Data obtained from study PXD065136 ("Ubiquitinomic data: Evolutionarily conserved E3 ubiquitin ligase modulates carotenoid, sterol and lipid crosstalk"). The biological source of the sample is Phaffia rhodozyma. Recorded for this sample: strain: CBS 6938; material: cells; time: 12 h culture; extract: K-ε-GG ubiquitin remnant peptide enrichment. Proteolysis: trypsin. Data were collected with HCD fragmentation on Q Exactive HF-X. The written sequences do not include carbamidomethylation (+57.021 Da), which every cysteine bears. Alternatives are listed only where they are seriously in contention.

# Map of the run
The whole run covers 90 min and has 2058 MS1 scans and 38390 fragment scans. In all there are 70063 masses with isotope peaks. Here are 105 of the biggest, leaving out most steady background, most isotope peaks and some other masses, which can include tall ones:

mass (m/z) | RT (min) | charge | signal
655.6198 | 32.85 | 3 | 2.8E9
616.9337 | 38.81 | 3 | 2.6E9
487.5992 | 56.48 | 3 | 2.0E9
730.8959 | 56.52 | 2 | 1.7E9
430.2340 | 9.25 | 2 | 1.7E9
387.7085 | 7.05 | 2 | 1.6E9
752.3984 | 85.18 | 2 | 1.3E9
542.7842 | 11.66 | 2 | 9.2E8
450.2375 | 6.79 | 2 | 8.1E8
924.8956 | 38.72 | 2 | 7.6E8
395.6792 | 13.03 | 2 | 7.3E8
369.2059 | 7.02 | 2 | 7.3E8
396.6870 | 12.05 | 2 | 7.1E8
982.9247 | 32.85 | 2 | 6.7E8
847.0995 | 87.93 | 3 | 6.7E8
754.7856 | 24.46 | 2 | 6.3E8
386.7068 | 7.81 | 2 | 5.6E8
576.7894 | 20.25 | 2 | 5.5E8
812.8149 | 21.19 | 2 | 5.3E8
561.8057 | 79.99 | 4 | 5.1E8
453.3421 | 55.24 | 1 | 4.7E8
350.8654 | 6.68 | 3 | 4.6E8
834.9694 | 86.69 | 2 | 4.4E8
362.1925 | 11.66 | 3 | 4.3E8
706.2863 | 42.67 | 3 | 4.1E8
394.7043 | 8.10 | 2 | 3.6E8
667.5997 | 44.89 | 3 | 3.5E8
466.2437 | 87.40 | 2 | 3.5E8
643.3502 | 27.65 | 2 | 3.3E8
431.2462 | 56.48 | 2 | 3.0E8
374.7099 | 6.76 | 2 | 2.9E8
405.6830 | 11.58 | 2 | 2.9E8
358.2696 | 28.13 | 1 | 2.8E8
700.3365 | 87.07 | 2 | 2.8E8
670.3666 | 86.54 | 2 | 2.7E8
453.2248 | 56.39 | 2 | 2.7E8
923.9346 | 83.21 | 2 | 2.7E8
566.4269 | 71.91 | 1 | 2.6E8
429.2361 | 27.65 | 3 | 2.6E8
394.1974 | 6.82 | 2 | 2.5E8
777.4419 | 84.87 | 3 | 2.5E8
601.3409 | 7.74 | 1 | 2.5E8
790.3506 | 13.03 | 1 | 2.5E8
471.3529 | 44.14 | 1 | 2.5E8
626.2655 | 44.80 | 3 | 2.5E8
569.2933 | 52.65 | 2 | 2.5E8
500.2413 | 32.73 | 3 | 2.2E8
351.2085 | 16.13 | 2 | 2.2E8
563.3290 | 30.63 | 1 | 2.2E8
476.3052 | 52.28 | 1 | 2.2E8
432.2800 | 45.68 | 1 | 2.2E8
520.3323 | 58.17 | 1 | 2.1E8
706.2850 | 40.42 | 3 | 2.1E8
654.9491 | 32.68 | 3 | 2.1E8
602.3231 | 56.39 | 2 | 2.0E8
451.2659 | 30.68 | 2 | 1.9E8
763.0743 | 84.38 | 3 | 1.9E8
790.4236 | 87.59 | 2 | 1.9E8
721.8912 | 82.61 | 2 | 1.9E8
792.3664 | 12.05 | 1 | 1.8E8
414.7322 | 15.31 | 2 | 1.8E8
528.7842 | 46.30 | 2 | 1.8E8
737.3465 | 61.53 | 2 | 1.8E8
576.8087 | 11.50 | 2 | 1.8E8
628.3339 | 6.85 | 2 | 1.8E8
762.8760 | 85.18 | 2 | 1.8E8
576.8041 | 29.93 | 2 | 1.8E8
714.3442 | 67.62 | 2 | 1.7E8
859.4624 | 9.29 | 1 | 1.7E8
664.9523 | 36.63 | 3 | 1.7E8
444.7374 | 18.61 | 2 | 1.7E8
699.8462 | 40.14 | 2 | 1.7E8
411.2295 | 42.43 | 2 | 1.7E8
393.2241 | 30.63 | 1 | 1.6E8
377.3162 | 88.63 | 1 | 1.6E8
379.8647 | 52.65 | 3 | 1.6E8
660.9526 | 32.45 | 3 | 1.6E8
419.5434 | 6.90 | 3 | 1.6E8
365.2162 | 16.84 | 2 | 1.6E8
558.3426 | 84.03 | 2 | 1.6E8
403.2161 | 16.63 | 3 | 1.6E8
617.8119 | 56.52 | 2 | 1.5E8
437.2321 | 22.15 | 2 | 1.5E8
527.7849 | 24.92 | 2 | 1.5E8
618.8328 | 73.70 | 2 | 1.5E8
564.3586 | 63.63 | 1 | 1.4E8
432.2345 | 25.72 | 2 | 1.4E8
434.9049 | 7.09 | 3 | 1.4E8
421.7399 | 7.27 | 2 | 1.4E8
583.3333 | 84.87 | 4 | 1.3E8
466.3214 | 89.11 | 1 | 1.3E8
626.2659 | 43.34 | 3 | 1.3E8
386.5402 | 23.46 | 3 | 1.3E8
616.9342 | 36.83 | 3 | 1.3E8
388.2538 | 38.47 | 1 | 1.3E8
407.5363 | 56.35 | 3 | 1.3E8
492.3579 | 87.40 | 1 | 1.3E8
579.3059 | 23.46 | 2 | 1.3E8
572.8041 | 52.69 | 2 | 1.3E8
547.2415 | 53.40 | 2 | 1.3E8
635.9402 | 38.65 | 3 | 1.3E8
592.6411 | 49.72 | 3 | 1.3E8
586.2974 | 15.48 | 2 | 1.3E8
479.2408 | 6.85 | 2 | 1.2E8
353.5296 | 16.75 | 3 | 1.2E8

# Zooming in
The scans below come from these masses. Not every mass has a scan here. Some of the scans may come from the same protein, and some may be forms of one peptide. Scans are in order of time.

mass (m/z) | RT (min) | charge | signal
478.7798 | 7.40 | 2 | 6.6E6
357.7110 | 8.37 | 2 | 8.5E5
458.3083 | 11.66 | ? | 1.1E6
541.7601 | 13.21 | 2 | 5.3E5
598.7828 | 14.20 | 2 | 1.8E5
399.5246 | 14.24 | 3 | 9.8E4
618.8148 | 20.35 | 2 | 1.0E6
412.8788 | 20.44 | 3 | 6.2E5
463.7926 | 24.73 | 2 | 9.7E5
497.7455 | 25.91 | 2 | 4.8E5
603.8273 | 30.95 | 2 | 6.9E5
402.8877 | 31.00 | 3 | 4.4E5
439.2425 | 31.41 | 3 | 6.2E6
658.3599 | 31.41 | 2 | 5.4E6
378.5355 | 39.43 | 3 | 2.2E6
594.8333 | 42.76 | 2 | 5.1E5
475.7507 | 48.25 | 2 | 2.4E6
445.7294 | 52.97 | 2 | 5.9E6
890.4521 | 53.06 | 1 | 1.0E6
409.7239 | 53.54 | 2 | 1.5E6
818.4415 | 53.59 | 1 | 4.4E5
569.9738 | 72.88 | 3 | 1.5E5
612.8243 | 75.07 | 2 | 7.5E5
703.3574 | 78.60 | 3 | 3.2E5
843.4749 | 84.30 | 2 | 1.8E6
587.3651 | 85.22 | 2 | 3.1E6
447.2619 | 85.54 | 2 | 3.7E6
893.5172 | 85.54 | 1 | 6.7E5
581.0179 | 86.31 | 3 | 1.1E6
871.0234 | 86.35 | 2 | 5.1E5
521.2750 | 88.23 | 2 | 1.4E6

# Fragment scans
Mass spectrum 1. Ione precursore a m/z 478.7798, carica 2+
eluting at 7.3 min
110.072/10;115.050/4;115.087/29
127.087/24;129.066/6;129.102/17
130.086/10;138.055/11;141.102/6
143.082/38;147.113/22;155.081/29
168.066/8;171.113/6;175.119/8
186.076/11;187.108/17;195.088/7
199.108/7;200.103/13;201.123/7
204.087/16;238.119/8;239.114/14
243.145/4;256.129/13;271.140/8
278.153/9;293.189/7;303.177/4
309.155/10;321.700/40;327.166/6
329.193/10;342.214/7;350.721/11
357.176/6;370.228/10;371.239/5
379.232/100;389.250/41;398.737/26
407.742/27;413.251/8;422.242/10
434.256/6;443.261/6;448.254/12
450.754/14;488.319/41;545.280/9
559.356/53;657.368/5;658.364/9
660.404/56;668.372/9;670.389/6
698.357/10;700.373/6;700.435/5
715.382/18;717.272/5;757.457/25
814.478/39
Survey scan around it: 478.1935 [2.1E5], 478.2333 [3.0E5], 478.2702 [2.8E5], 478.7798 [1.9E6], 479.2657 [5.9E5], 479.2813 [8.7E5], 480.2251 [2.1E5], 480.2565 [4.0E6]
Proposed peptide: AAGPTAVK[GG]K
Confidence: very high, 99%
Protein: Ribosomal protein (A0A0F7SLH7, Phaffia rhodozyma)
Assignments: 379.232 y6²⁺; 660.404 y5; 559.356 y4; 488.319 y3; 389.250 y2; 321.700 y5-H2O²⁺; 814.478 y7; 143.082 b2; 115.087 a2; 155.081 GP internal; 407.742 y7²⁺; 398.737 y7-H2O²⁺; 757.457 y6; 127.087 GP-CO internal; 147.113 y1; 129.102 y1-H2O; 200.103 b3; 256.129 GPT internal; 130.086 y1-NH3; 370.228 y6-H2O²⁺; 413.251 AVK[GG] internal; 238.119 GPT-H2O internal; 199.108 PT internal; 342.214 VK[GG] internal; 129.066 AG internal; 443.261 y8²⁺; 171.113 AV internal; 434.256 y8-H2O²⁺; 327.166 AGPT internal; 371.239 y2-H2O

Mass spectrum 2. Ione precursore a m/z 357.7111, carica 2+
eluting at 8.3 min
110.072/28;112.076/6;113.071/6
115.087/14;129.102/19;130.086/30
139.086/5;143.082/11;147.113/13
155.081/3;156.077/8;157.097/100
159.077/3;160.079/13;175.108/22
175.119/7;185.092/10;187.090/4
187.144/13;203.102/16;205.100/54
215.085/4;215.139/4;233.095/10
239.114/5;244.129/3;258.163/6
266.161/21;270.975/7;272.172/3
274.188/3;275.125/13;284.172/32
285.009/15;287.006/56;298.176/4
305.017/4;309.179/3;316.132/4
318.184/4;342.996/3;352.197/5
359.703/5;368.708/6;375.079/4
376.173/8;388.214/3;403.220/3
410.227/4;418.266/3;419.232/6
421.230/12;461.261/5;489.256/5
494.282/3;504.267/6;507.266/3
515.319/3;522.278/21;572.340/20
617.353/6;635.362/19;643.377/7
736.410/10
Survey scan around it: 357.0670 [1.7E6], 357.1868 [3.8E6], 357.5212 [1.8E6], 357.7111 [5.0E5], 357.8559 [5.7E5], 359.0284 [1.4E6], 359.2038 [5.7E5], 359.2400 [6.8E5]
Against scan 1, the neutral mass is about 242.14 Da lighter. Recurring here: scan 1's b2 and y1. Moved by the same mass, divided by the ion's charge: scan 1's y5 to 418.266 (y4 here), y6 to 515.319 (y5 here), y6²⁺ to 258.163 (y5²⁺ here), y7 to 572.340 (y6 here).
Proposed peptide: AAGPTAVK
Confidence: high, 90%
Protein: Ribosomal protein (A0A0F7SLH7, Phaffia rhodozyma)
Assignments: 130.086 y1-NH3; 572.340 y6; 129.102 y1-H2O; 115.087 a2; 147.113 y1; 143.082 b2; 643.377 y7; 258.163 y5²⁺; 515.319 y5; 418.266 y4

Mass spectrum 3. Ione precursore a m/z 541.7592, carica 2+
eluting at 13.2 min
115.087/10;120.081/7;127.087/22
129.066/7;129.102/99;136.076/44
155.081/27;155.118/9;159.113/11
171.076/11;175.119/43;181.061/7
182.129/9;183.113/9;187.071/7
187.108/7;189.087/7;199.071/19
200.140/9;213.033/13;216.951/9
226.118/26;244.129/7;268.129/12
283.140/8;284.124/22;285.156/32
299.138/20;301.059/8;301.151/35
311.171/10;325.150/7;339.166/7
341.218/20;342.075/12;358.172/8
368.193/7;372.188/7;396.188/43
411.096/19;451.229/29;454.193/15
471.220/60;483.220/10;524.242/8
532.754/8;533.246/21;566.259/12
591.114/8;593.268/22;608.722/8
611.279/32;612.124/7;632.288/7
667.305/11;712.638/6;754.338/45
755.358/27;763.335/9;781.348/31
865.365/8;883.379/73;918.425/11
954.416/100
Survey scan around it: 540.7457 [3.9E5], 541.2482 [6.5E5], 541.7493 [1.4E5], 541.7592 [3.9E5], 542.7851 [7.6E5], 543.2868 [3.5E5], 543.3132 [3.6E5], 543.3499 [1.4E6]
Proposed peptide: KAESTDFER
Confidence: very high, 99%
Protein: Ribosomal protein (A0A0F7SLH7, Phaffia rhodozyma)
Assignments: 954.416 y8; 883.379 y7; 754.338 y6; 175.119 y1; 451.229 y3; 533.246 precursor-NH3²⁺; 566.259 y4; 667.305 y5; 311.171 b3-H2O; 200.140 b2; 182.129 b2-H2O; 183.113 b2-NH3; 865.365 y7-H2O; 532.754 precursor-H2O²⁺; 325.150 y5-H2O²⁺; 632.288 b6; 120.081 imm(F)

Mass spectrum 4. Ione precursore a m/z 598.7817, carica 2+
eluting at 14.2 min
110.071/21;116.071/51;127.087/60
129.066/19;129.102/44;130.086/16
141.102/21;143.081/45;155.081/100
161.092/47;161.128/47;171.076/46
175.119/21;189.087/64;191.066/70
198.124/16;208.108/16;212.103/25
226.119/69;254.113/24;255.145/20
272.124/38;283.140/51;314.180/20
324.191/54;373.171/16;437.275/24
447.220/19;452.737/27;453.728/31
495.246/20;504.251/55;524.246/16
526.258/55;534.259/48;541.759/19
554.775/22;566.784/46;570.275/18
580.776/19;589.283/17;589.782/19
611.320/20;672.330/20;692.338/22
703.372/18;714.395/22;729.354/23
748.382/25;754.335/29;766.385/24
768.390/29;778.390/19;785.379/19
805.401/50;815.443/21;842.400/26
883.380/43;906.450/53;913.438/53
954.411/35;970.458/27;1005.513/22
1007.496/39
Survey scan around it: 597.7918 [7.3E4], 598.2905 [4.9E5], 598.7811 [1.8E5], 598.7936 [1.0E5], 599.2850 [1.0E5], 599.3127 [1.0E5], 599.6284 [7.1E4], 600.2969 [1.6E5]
Relative to scan 3, this peptide measures about 114.05 Da heavier. Shared peaks include scan 3's y1, y6, y7 and y8. Moved by the same mass: scan 3's b2 to 314.180.
Proposed peptide: K[GG]AESTDFER
Confidence: high, 90%
Protein: Ribosomal protein (A0A0F7SLH7, Phaffia rhodozyma)
Assignments: 883.380 y7; 954.411 y8; 754.335 y6; 175.119 y1; 314.180 b2; 589.782 precursor-H2O²⁺

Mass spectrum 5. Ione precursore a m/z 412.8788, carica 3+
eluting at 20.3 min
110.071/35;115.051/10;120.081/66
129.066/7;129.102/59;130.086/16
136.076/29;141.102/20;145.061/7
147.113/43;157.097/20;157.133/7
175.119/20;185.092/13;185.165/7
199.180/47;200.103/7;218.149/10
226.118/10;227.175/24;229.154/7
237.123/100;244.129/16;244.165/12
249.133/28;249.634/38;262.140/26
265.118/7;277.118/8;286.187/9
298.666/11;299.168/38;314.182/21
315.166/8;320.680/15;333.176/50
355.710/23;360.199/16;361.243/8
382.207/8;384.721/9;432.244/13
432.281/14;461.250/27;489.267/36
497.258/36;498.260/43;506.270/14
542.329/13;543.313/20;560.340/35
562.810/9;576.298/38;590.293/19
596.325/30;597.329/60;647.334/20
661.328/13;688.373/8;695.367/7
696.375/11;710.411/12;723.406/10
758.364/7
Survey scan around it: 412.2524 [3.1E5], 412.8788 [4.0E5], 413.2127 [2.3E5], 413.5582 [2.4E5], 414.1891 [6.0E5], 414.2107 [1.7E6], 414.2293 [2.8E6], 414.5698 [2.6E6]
Proposed peptide: K[GG]AFEASGVADK
Confidence: very high, 99%
Protein: Ribosomal protein (A0A0F7SLH7, Phaffia rhodozyma)
Assignments: 120.081 imm(F); 129.102 y1-H2O; 333.176 y3; 147.113 y1; 576.298 y6; 489.267 y5; 461.250 b3; 262.140 y2; 314.182 b2; 647.334 y7; 590.293 b4; 130.086 y1-NH3; 244.129 y2-H2O; 432.244 y4; 661.328 b5; 286.187 a2; 315.166 y3-H2O; 758.364 y8-H2O

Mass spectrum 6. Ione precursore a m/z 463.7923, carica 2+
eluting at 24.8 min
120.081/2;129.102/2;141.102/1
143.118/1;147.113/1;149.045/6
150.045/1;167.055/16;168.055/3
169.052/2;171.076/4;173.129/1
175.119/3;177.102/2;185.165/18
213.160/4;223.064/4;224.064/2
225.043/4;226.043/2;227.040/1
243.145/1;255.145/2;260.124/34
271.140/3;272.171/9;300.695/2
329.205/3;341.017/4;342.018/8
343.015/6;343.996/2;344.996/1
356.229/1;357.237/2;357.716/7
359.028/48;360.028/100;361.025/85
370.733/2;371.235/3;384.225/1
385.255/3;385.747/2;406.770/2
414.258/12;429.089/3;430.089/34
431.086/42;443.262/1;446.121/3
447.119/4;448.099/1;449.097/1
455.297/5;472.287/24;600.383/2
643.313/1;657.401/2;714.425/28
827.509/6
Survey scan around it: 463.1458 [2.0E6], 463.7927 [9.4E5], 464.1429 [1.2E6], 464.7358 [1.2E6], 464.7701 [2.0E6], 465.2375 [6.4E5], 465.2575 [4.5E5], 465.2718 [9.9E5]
Proposed peptide: VLK[GG]SLPR
Confidence: very high, 99%
Protein: Ribosomal protein (A0A0F7SLH7, Phaffia rhodozyma)
Assignments: 714.425 y5; 472.287 y4; 185.165 a2; 414.258 y6²⁺; 272.171 y2; 357.716 y5²⁺; 827.509 y6; 455.297 b3; 213.160 b2; 385.255 y3; 175.119 y1; 255.145 y2-NH3; 443.262 LK[GG]S internal

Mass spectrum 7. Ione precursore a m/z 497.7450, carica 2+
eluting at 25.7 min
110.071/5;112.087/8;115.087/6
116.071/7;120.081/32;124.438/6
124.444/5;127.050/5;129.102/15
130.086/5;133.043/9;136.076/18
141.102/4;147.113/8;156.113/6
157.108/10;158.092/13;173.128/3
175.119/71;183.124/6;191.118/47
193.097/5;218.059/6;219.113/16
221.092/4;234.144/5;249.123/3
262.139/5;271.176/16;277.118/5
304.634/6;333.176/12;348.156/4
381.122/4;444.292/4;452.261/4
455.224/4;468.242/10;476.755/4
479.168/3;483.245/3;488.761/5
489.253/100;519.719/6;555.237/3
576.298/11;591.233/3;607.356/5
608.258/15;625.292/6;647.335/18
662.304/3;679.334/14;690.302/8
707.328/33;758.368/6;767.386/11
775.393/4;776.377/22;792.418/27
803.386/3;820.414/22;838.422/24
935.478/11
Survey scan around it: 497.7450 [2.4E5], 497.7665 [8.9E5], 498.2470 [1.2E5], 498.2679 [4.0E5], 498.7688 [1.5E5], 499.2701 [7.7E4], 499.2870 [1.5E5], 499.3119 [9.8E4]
Against scan 5, the neutral mass is about 242.14 Da lighter. Shared peaks include that scan's y1, y2, y3, y6 and y7. Moved by the same mass: that scan's b3 to 219.113 (b2 here), b4 to 348.156 (b3 here).
Proposed peptide: AFEASGVADK
Confidence: very high, 99%
Protein: Ribosomal protein (A0A0F7SLH7, Phaffia rhodozyma)
Assignments: 191.118 a2; 120.081 imm(F); 776.377 y8; 647.335 y7; 219.113 b2; 129.102 y1-H2O; 333.176 y3; 576.298 y6; 147.113 y1; 758.368 y8-H2O; 130.086 y1-NH3; 262.139 y2; 348.156 b3
Likely co-fragmented peptide: RACYGVLR (2+, m/z 497.77): 175.119 y1; 444.292 y4; 607.356 y5; 608.258 b5; 707.328 b6; 767.386 y6; 820.414 b7; 838.422 y7

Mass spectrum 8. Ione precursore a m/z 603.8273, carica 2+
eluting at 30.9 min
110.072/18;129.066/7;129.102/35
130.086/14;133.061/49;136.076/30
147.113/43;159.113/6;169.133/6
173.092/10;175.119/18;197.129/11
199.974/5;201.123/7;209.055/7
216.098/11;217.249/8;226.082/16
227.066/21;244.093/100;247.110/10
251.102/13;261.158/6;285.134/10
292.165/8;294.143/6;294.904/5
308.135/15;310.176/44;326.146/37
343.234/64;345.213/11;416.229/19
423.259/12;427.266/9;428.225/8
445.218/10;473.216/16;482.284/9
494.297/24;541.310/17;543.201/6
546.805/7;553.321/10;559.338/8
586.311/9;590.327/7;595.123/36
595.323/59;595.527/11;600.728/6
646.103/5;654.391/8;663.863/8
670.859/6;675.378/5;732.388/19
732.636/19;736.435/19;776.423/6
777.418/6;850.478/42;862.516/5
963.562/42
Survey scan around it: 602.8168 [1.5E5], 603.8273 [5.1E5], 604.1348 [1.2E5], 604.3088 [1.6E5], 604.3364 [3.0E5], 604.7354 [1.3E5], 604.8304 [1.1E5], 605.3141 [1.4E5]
Proposed peptide: DQLNK[GG]AIYK
Confidence: very high, 99%
Protein: Ribosomal protein (A0A0F7SLH7, Phaffia rhodozyma)
Assignments: 244.093 b2; 310.176 y2; 147.113 y1; 850.478 y6; 963.562 y7; 129.102 y1-H2O; 136.076 imm(Y); 494.297 y4; 227.066 b2-NH3; 736.435 y5; 541.310 LNK[GG]A internal; 226.082 b2-H2O; 130.086 y1-NH3; 423.259 y3; 216.098 a2; 482.284 y7²⁺; 427.266 K[GG]AI internal; 292.165 y2-H2O; 428.225 NK[GG]A internal; 590.327 K[GG]AIY internal

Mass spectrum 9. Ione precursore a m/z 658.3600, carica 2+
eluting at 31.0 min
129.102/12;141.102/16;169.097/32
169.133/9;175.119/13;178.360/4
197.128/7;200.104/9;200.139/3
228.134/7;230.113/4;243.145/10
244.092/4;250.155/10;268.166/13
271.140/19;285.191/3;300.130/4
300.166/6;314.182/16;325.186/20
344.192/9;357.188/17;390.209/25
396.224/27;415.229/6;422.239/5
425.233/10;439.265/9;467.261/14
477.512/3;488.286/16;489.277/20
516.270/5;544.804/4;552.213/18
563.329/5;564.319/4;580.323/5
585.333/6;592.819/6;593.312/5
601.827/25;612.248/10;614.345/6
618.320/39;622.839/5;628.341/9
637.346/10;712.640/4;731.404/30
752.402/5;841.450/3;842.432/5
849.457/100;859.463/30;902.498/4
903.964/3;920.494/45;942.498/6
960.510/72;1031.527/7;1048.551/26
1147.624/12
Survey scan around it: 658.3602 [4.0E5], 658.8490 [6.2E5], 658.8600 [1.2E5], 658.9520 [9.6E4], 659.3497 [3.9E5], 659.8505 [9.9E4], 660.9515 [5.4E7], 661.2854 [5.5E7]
Proposed peptide: APVQAPSTFK[GG]R
Confidence: very high, 99%
Protein: Ribosomal protein (A0A0F7SLH7, Phaffia rhodozyma)
Assignments: 849.457 y6; 920.494 y7; 169.097 b2; 396.224 b4; 1048.551 y8; 325.186 PVQ internal; 141.102 a2; 467.261 b5; 175.119 y1; 268.166 b3; 1147.624 y9; 250.155 b3-H2O; 425.233 y6²⁺; 439.265 a5; 1031.527 y8-NH3; 516.270 y8-NH3²⁺; 622.839 y10²⁺; 564.319 b6

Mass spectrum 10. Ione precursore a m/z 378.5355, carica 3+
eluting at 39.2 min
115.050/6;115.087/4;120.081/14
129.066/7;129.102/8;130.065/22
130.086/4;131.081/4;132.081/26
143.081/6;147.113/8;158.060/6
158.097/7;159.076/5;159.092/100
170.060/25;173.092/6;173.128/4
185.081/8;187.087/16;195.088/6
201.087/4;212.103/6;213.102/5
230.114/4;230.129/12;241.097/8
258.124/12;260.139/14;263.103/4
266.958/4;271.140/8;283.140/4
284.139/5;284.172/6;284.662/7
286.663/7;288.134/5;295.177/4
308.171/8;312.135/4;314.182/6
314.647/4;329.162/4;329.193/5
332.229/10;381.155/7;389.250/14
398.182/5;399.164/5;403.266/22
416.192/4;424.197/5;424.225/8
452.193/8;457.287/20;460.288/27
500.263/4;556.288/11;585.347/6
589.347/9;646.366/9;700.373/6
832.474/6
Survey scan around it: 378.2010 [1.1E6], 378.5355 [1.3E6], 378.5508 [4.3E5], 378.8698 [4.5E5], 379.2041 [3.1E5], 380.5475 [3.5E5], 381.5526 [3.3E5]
Proposed peptide: WAASAWAK[GG]K via the M+1 peak
Confidence: very high, 98%
Protein: Ribosomal protein (A0A0F7SLH7, Phaffia rhodozyma)
Assignments: 159.092 imm(W); 460.288 y3; 389.250 y2; 258.124 b2; 230.129 a2; 646.366 y4; 129.102 y1-H2O; 147.113 y1; 212.103 AAS-H2O internal; 700.373 y5-NH3; 398.182 b4-H2O; 329.162 b3; 230.114 AAS internal; 416.192 b4; 130.086 y1-NH3; 500.263 WAK[GG] internal

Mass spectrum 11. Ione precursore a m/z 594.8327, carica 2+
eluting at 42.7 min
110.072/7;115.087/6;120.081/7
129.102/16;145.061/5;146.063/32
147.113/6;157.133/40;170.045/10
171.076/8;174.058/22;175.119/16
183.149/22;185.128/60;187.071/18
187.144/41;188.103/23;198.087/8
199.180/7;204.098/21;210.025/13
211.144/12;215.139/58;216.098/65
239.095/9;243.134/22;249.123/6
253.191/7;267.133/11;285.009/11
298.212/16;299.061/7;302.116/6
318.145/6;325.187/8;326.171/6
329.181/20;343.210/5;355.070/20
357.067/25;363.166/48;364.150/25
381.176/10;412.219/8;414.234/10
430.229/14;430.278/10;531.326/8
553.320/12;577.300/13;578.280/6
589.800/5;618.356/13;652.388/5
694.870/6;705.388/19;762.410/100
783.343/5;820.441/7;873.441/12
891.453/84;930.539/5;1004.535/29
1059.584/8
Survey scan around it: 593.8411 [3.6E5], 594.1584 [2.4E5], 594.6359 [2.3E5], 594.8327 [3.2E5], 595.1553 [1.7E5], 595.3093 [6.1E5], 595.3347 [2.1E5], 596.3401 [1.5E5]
Proposed peptide: ALIEGSSTGVVR
Confidence: very high, 99%
Protein: Ribosomal protein (A0A0F7SLH7, Phaffia rhodozyma)
Assignments: 762.410 y8; 891.453 y9; 185.128 b2; 157.133 a2; 1004.535 y10; 705.388 y7; 175.119 y1; 298.212 b3; 618.356 y6; 873.441 y9-H2O; 430.278 y4; 531.326 y5

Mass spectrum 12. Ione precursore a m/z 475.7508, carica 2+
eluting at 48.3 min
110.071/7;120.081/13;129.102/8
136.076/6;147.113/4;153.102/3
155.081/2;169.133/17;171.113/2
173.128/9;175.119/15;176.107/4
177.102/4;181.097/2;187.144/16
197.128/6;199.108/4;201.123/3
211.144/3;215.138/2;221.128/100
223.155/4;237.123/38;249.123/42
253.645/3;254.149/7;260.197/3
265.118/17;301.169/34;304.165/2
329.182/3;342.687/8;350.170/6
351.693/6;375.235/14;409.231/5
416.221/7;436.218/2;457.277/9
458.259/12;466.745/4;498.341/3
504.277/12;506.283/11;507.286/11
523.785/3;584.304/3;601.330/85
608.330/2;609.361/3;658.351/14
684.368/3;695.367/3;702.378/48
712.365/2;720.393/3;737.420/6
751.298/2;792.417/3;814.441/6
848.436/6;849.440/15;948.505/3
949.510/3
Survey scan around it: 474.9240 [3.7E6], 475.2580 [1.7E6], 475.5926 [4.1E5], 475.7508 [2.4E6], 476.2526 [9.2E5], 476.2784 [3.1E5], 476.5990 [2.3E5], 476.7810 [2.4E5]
Proposed peptide: TFTPESLR
Confidence: very high, 99%
Protein: Predicted tubulin-tyrosine ligase (A0A0F7SIZ8, Phaffia rhodozyma)
Assignments: 221.128 a2; 601.330 y5; 702.378 y6; 249.123 b2; 301.169 y5²⁺; 849.440 y7; 175.119 y1; 375.235 y3; 120.081 imm(F); 504.277 y4; 173.128 SL-CO internal; 342.687 y6-H2O²⁺; 416.221 y7-H2O²⁺; 351.693 y6²⁺; 350.170 b3; 466.745 precursor-H2O²⁺; 199.108 TP internal; 684.368 y6-H2O; 584.304 y5-NH3; 201.123 SL internal; 181.097 TP-H2O internal; 171.113 TP-CO internal

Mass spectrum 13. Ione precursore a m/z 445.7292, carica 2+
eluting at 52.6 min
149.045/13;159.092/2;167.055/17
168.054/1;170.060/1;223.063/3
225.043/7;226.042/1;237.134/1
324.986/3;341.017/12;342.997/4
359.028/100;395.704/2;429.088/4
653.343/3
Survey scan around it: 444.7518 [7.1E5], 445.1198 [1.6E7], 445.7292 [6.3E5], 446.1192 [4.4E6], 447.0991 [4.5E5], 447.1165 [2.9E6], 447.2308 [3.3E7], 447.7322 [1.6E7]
Proposed peptide: WAASAWAK
Confidence: low, 60%
Alternative assignments: another sequence or form (low, 40%)
Protein: Ribosomal protein (A0A0F7SLH7, Phaffia rhodozyma), if the peptide is right
Assignments: 159.092 imm(W)

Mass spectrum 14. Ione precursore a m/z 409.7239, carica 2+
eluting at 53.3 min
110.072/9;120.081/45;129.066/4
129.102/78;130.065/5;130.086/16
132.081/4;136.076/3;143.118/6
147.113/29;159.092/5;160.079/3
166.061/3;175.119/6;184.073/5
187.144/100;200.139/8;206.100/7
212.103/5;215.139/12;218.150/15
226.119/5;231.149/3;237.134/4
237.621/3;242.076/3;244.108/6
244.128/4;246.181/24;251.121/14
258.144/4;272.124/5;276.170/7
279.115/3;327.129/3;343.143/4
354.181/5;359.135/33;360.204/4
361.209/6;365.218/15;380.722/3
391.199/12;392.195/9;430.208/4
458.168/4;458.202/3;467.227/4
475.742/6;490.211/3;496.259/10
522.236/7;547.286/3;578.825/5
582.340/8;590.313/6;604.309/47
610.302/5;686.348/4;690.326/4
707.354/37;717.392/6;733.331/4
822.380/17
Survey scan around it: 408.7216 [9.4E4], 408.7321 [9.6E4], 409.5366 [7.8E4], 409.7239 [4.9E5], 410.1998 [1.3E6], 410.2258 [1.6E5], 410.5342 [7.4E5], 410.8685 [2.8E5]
Proposed peptide: TLGWDVK
Confidence: very high, 99%
Protein: Predicted tubulin-tyrosine ligase (A0A0F7SIZ8, Phaffia rhodozyma)
Assignments: 187.144 a2; 129.102 y1-H2O; 604.309 y5; 359.135 GWD internal; 147.113 y1; 246.181 y2; 130.086 y1-NH3; 215.139 b2; 361.209 y3; 717.392 y6; 159.092 imm(W); 547.286 y4; 458.202 GWDV internal
Likely co-fragmented peptide: MFKDPNMFAK (3+, m/z 410.20): 218.150 y2; 279.115 b2; 365.218 y3; 496.259 y4; 522.236 b4; 610.302 y5; 707.354 y6; 733.331 b6; 822.380 y7

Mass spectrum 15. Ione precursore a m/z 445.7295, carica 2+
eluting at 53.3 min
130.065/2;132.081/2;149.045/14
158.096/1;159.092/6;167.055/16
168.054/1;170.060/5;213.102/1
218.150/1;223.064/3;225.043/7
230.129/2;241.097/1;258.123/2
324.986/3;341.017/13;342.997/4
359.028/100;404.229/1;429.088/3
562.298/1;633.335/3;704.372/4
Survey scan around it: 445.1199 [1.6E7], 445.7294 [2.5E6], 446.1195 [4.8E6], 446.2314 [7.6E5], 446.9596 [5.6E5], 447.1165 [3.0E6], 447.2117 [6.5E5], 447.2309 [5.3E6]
Proposed peptide: WAASAWAK
Confidence: high, 90%
Protein: Ribosomal protein (A0A0F7SLH7, Phaffia rhodozyma)
Assignments: 159.092 imm(W); 704.372 y7; 633.335 y6; 230.129 a2; 258.123 b2; 218.150 y2; 404.229 y3; 562.298 y5

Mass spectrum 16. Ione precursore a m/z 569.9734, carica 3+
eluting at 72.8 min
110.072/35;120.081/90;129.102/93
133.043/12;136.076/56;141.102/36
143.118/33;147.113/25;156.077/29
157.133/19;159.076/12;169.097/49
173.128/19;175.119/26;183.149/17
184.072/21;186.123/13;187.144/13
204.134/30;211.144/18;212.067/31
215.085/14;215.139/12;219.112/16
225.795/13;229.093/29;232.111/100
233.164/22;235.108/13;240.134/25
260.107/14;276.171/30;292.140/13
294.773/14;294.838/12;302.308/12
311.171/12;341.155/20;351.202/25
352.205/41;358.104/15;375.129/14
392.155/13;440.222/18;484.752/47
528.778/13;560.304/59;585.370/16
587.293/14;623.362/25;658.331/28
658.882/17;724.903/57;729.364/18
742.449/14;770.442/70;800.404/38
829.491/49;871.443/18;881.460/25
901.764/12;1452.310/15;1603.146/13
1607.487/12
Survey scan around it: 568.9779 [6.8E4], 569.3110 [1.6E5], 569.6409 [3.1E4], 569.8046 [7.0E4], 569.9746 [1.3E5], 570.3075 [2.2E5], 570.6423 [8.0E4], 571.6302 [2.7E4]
Proposed peptide: NNYASLFKPLPSAGTK
Confidence: high, 90%
Protein: Predicted tubulin-tyrosine ligase (A0A0F7SIZ8, Phaffia rhodozyma)
Assignments: 129.102 y1-H2O; 120.081 imm(F); 770.442 y8; 560.304 y6; 136.076 imm(Y); 212.067 b2-NH3; 229.093 b2; 658.331 b12-NH3²⁺; 147.113 y1; 623.362 y12²⁺; 658.882 y13²⁺; 375.129 b3-NH3; 392.155 b3

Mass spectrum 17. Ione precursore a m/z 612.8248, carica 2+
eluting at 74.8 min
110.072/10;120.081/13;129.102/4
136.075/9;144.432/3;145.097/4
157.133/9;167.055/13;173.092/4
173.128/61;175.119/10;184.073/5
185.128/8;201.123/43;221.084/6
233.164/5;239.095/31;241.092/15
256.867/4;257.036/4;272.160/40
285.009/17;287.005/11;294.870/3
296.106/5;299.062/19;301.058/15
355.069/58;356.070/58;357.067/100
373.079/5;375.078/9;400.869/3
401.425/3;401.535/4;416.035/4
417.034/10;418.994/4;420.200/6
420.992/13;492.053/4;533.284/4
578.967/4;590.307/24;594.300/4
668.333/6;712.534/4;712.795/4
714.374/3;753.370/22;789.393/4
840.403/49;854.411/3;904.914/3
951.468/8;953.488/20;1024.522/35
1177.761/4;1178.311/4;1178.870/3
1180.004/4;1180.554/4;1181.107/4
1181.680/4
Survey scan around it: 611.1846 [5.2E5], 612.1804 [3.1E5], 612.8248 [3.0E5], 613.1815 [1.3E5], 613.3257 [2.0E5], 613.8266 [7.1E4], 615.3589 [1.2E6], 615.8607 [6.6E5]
Proposed peptide: SIALSYGIMNR
Confidence: very high, 99%
Protein: Predicted tubulin-tyrosine ligase (A0A0F7SIZ8, Phaffia rhodozyma)
Assignments: 173.128 a2; 840.403 y7; 201.123 b2; 272.160 b3; 1024.522 y9; 590.307 y5; 753.370 y6; 953.488 y8; 175.119 y1; 136.075 imm(Y); 420.200 y3; 533.284 y4

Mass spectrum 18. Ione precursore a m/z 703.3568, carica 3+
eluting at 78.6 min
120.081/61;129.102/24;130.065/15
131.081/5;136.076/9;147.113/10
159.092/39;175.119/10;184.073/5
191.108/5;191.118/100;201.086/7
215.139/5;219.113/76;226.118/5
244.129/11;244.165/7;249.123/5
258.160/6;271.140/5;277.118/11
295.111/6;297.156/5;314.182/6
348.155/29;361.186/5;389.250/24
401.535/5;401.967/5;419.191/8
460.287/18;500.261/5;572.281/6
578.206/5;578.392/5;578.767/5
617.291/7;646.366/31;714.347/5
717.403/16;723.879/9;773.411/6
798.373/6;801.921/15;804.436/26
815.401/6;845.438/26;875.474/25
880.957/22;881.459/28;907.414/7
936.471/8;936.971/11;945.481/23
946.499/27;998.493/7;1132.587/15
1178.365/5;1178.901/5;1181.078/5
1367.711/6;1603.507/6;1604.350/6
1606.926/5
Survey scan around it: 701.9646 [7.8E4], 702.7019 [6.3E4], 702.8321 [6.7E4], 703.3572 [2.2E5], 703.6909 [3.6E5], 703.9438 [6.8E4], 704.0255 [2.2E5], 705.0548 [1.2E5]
Relative to scan 7, this peptide measures about 1113.57 Da heavier. The peaks in common include that scan's b2, b3 and y1.
Proposed peptide: AFEASGVADKWAASAWAK[GG]K
Confidence: very high, 99%
Protein: Ribosomal protein (A0A0F7SLH7, Phaffia rhodozyma)
Assignments: 191.118 a2; 219.113 b2; 120.081 imm(F); 159.092 imm(W); 646.366 y4; 348.155 b3; 881.459 y16²⁺ isotope; 804.436 y6; 845.438 y15²⁺; 875.474 y7; 129.102 y1-H2O; 389.250 y2; 945.481 y17²⁺; 880.957 y16²⁺; 460.287 y3; 717.403 y5; 801.921 y14²⁺; 1132.587 y9; 277.118 FE internal; 936.971 y17-NH3²⁺; 244.129 DK internal; 147.113 y1; 723.879 y12²⁺; 936.471 y17-H2O²⁺; 419.191 b4; 201.086 EA internal; 773.411 y13²⁺; 314.182 AK[GG] internal; 249.123 FE-CO internal; 500.261 WAK[GG] internal

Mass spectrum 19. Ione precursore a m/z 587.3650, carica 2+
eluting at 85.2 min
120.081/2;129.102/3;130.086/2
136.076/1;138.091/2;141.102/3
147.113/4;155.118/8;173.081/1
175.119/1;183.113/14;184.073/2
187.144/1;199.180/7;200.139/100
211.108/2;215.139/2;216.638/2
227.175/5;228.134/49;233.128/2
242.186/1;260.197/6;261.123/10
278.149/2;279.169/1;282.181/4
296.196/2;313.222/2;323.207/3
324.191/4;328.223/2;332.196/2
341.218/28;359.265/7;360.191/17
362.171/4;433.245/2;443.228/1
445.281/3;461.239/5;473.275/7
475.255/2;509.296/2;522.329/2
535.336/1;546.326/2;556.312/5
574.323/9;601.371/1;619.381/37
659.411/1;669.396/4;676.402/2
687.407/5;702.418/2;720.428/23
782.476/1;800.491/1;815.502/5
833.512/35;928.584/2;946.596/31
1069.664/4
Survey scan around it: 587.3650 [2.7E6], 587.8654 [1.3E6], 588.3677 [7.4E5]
Proposed peptide: NLILTPYVLK
Confidence: very high, 99%
Protein: Ribosomal protein (A0A0F7SLH7, Phaffia rhodozyma)
Assignments: 200.139 a2; 228.134 b2; 619.381 y5; 833.512 y7; 946.596 y8; 341.218 b3; 720.428 y6; 360.191 PYV internal; 261.123 PY internal; 359.265 y3; 473.275 PYVL internal; 199.180 LI-CO internal; 260.197 y2; 227.175 LI internal; 461.239 TPYV internal; 815.502 y7-H2O; 324.191 b3-NH3; 147.113 y1; 362.171 TPY internal; 323.207 b3-H2O; 129.102 y1-H2O; 702.418 y6-H2O; 522.329 y4; 233.128 PY-CO internal; 928.584 y8-H2O; 475.255 LTPY internal; 211.108 b2-NH3; 215.139 LT internal; 328.223 ILT internal; 130.086 y1-NH3; 313.222 a3; 136.076 imm(Y); 187.144 LT-CO internal; 242.186 y2-H2O

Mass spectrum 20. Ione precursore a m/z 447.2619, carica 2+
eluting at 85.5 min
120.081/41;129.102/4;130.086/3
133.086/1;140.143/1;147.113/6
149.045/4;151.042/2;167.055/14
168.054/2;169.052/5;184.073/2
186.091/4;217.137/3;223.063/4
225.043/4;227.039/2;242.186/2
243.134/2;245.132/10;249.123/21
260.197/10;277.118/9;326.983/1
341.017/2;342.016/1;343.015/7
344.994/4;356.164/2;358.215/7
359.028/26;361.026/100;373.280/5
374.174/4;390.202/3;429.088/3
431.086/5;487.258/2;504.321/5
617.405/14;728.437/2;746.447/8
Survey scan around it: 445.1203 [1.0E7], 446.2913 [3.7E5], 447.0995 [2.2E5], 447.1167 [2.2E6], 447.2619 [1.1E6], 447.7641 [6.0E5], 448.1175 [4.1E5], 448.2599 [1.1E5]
Proposed peptide: FELMILK
Confidence: very high, 99%
Protein: Ribosomal protein (A0A0F7SLH7, Phaffia rhodozyma)
Assignments: 120.081 imm(F); 249.123 a2; 617.405 y5; 260.197 y2; 277.118 b2; 746.447 y6; 358.215 LMI internal; 147.113 y1; 373.280 y3; 504.321 y4; 374.174 ELM internal; 129.102 y1-H2O; 130.086 y1-NH3; 390.202 b3; 728.437 y6-H2O; 487.258 ELMI internal; 242.186 y2-H2O; 356.164 ELM-H2O internal

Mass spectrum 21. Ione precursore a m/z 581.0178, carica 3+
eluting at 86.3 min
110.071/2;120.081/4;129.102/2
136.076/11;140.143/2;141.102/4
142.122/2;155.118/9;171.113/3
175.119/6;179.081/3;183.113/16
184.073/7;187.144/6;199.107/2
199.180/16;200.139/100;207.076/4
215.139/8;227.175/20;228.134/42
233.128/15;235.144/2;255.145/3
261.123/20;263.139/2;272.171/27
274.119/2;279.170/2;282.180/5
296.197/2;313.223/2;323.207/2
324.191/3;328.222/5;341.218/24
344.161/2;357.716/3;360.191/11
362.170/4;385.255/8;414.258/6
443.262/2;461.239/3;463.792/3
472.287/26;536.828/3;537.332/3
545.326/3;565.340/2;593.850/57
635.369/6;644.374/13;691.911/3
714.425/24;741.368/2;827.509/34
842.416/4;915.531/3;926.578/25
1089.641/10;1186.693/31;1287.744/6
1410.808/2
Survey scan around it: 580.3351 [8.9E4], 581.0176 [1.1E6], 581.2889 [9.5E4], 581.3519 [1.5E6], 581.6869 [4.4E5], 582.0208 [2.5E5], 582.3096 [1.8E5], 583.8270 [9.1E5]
Against scan 6, the neutral mass is about 814.46 Da heavier. The peaks in common include that scan's y1, y2, y3, y4, y5, y5²⁺, y6 and y6²⁺.
Proposed peptide: NLILTPYVLK[GG]SLPR
Confidence: very high, 99%
Protein: Ribosomal protein (A0A0F7SLH7, Phaffia rhodozyma)
Assignments: 200.139 a2; 593.850 y9²⁺; 228.134 b2; 827.509 y6; 1186.693 y9; 272.171 y2; 472.287 y4; 926.578 y7; 341.218 b3; 714.425 y5; 261.123 PY internal; 227.175 LI internal; 199.180 LI-CO internal; 233.128 PY-CO internal; 644.374 y10²⁺; 360.191 PYV internal; 136.076 imm(Y); 1089.641 y8; 385.255 y3; 215.139 LT internal; 175.119 y1; 187.144 LT-CO internal; 414.258 y6²⁺; 635.369 b6-NH3; 1287.744 y10; 328.222 ILT internal; 362.170 TPY internal; 461.239 TPYV internal; 691.911 y11-H2O²⁺; 357.716 y5²⁺; 255.145 y2-NH3; 171.113 TP-CO internal; 545.326 y8²⁺; 324.191 b3-NH3; 463.792 y7²⁺; 344.161 TPY-H2O internal; 199.107 TP internal; 323.207 b3-H2O; 313.223 a3; 263.139 YV internal; 443.262 LK[GG]S internal; 235.144 YV-CO internal

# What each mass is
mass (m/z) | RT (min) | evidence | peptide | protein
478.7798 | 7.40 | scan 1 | AAGPTAVK[GG]K | Ribosomal protein (A0A0F7SLH7)
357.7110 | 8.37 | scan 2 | AAGPTAVK | Ribosomal protein (A0A0F7SLH7)
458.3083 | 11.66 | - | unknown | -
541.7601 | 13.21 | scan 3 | KAESTDFER | Ribosomal protein (A0A0F7SLH7)
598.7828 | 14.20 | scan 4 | K[GG]AESTDFER | Ribosomal protein (A0A0F7SLH7)
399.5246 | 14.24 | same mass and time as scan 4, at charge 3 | K[GG]AESTDFER | Ribosomal protein (A0A0F7SLH7)
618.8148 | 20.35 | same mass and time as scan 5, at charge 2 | K[GG]AFEASGVADK | Ribosomal protein (A0A0F7SLH7)
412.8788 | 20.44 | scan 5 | K[GG]AFEASGVADK | Ribosomal protein (A0A0F7SLH7)
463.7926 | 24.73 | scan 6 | VLK[GG]SLPR | Ribosomal protein (A0A0F7SLH7)
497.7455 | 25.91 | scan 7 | AFEASGVADK | Ribosomal protein (A0A0F7SLH7)
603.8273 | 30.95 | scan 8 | DQLNK[GG]AIYK | Ribosomal protein (A0A0F7SLH7)
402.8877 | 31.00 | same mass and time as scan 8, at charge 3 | DQLNK[GG]AIYK | Ribosomal protein (A0A0F7SLH7)
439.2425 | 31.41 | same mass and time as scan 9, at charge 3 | APVQAPSTFK[GG]R | Ribosomal protein (A0A0F7SLH7)
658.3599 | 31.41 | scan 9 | APVQAPSTFK[GG]R | Ribosomal protein (A0A0F7SLH7)
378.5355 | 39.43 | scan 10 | WAASAWAK[GG]K via the M+1 peak | Ribosomal protein (A0A0F7SLH7)
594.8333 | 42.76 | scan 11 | ALIEGSSTGVVR | Ribosomal protein (A0A0F7SLH7)
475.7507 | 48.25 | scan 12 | TFTPESLR | Predicted tubulin-tyrosine ligase (A0A0F7SIZ8)
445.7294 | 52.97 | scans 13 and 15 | WAASAWAK | Ribosomal protein (A0A0F7SLH7)
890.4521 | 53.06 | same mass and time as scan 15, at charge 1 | WAASAWAK | Ribosomal protein (A0A0F7SLH7)
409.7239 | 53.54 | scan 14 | TLGWDVK | Predicted tubulin-tyrosine ligase (A0A0F7SIZ8)
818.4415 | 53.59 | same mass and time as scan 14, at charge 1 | TLGWDVK | Predicted tubulin-tyrosine ligase (A0A0F7SIZ8)
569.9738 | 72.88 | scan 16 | NNYASLFKPLPSAGTK | Predicted tubulin-tyrosine ligase (A0A0F7SIZ8)
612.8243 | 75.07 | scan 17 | SIALSYGIMNR | Predicted tubulin-tyrosine ligase (A0A0F7SIZ8)
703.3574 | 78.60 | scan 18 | AFEASGVADKWAASAWAK[GG]K | Ribosomal protein (A0A0F7SLH7)
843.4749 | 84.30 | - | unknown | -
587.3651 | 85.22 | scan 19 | NLILTPYVLK | Ribosomal protein (A0A0F7SLH7)
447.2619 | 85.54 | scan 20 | FELMILK | Ribosomal protein (A0A0F7SLH7)
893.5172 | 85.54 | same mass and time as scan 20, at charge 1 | FELMILK | Ribosomal protein (A0A0F7SLH7)
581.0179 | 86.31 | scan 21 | NLILTPYVLK[GG]SLPR | Ribosomal protein (A0A0F7SLH7)
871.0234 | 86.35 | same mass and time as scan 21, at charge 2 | NLILTPYVLK[GG]SLPR | Ribosomal protein (A0A0F7SLH7)
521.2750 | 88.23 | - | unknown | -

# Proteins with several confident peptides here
- Scans 1, 2, 3, 4, 5, 6, 7, 8, 9, 10, 11, 15, 18, 19, 20 and 21: 15 peptides of Ribosomal protein (A0A0F7SLH7, Phaffia rhodozyma). These scans cover residues 16-26, 57-68, 75-116, 123-138 and 143-151 of its 156 residues. Scan 13 may belong here too.
- Scans 12, 14, 16 and 17: 4 peptides of Predicted tubulin-tyrosine ligase (A0A0F7SIZ8, Phaffia rhodozyma). These scans cover residues 35-41, 153-171 and 229-244 of its 347 residues.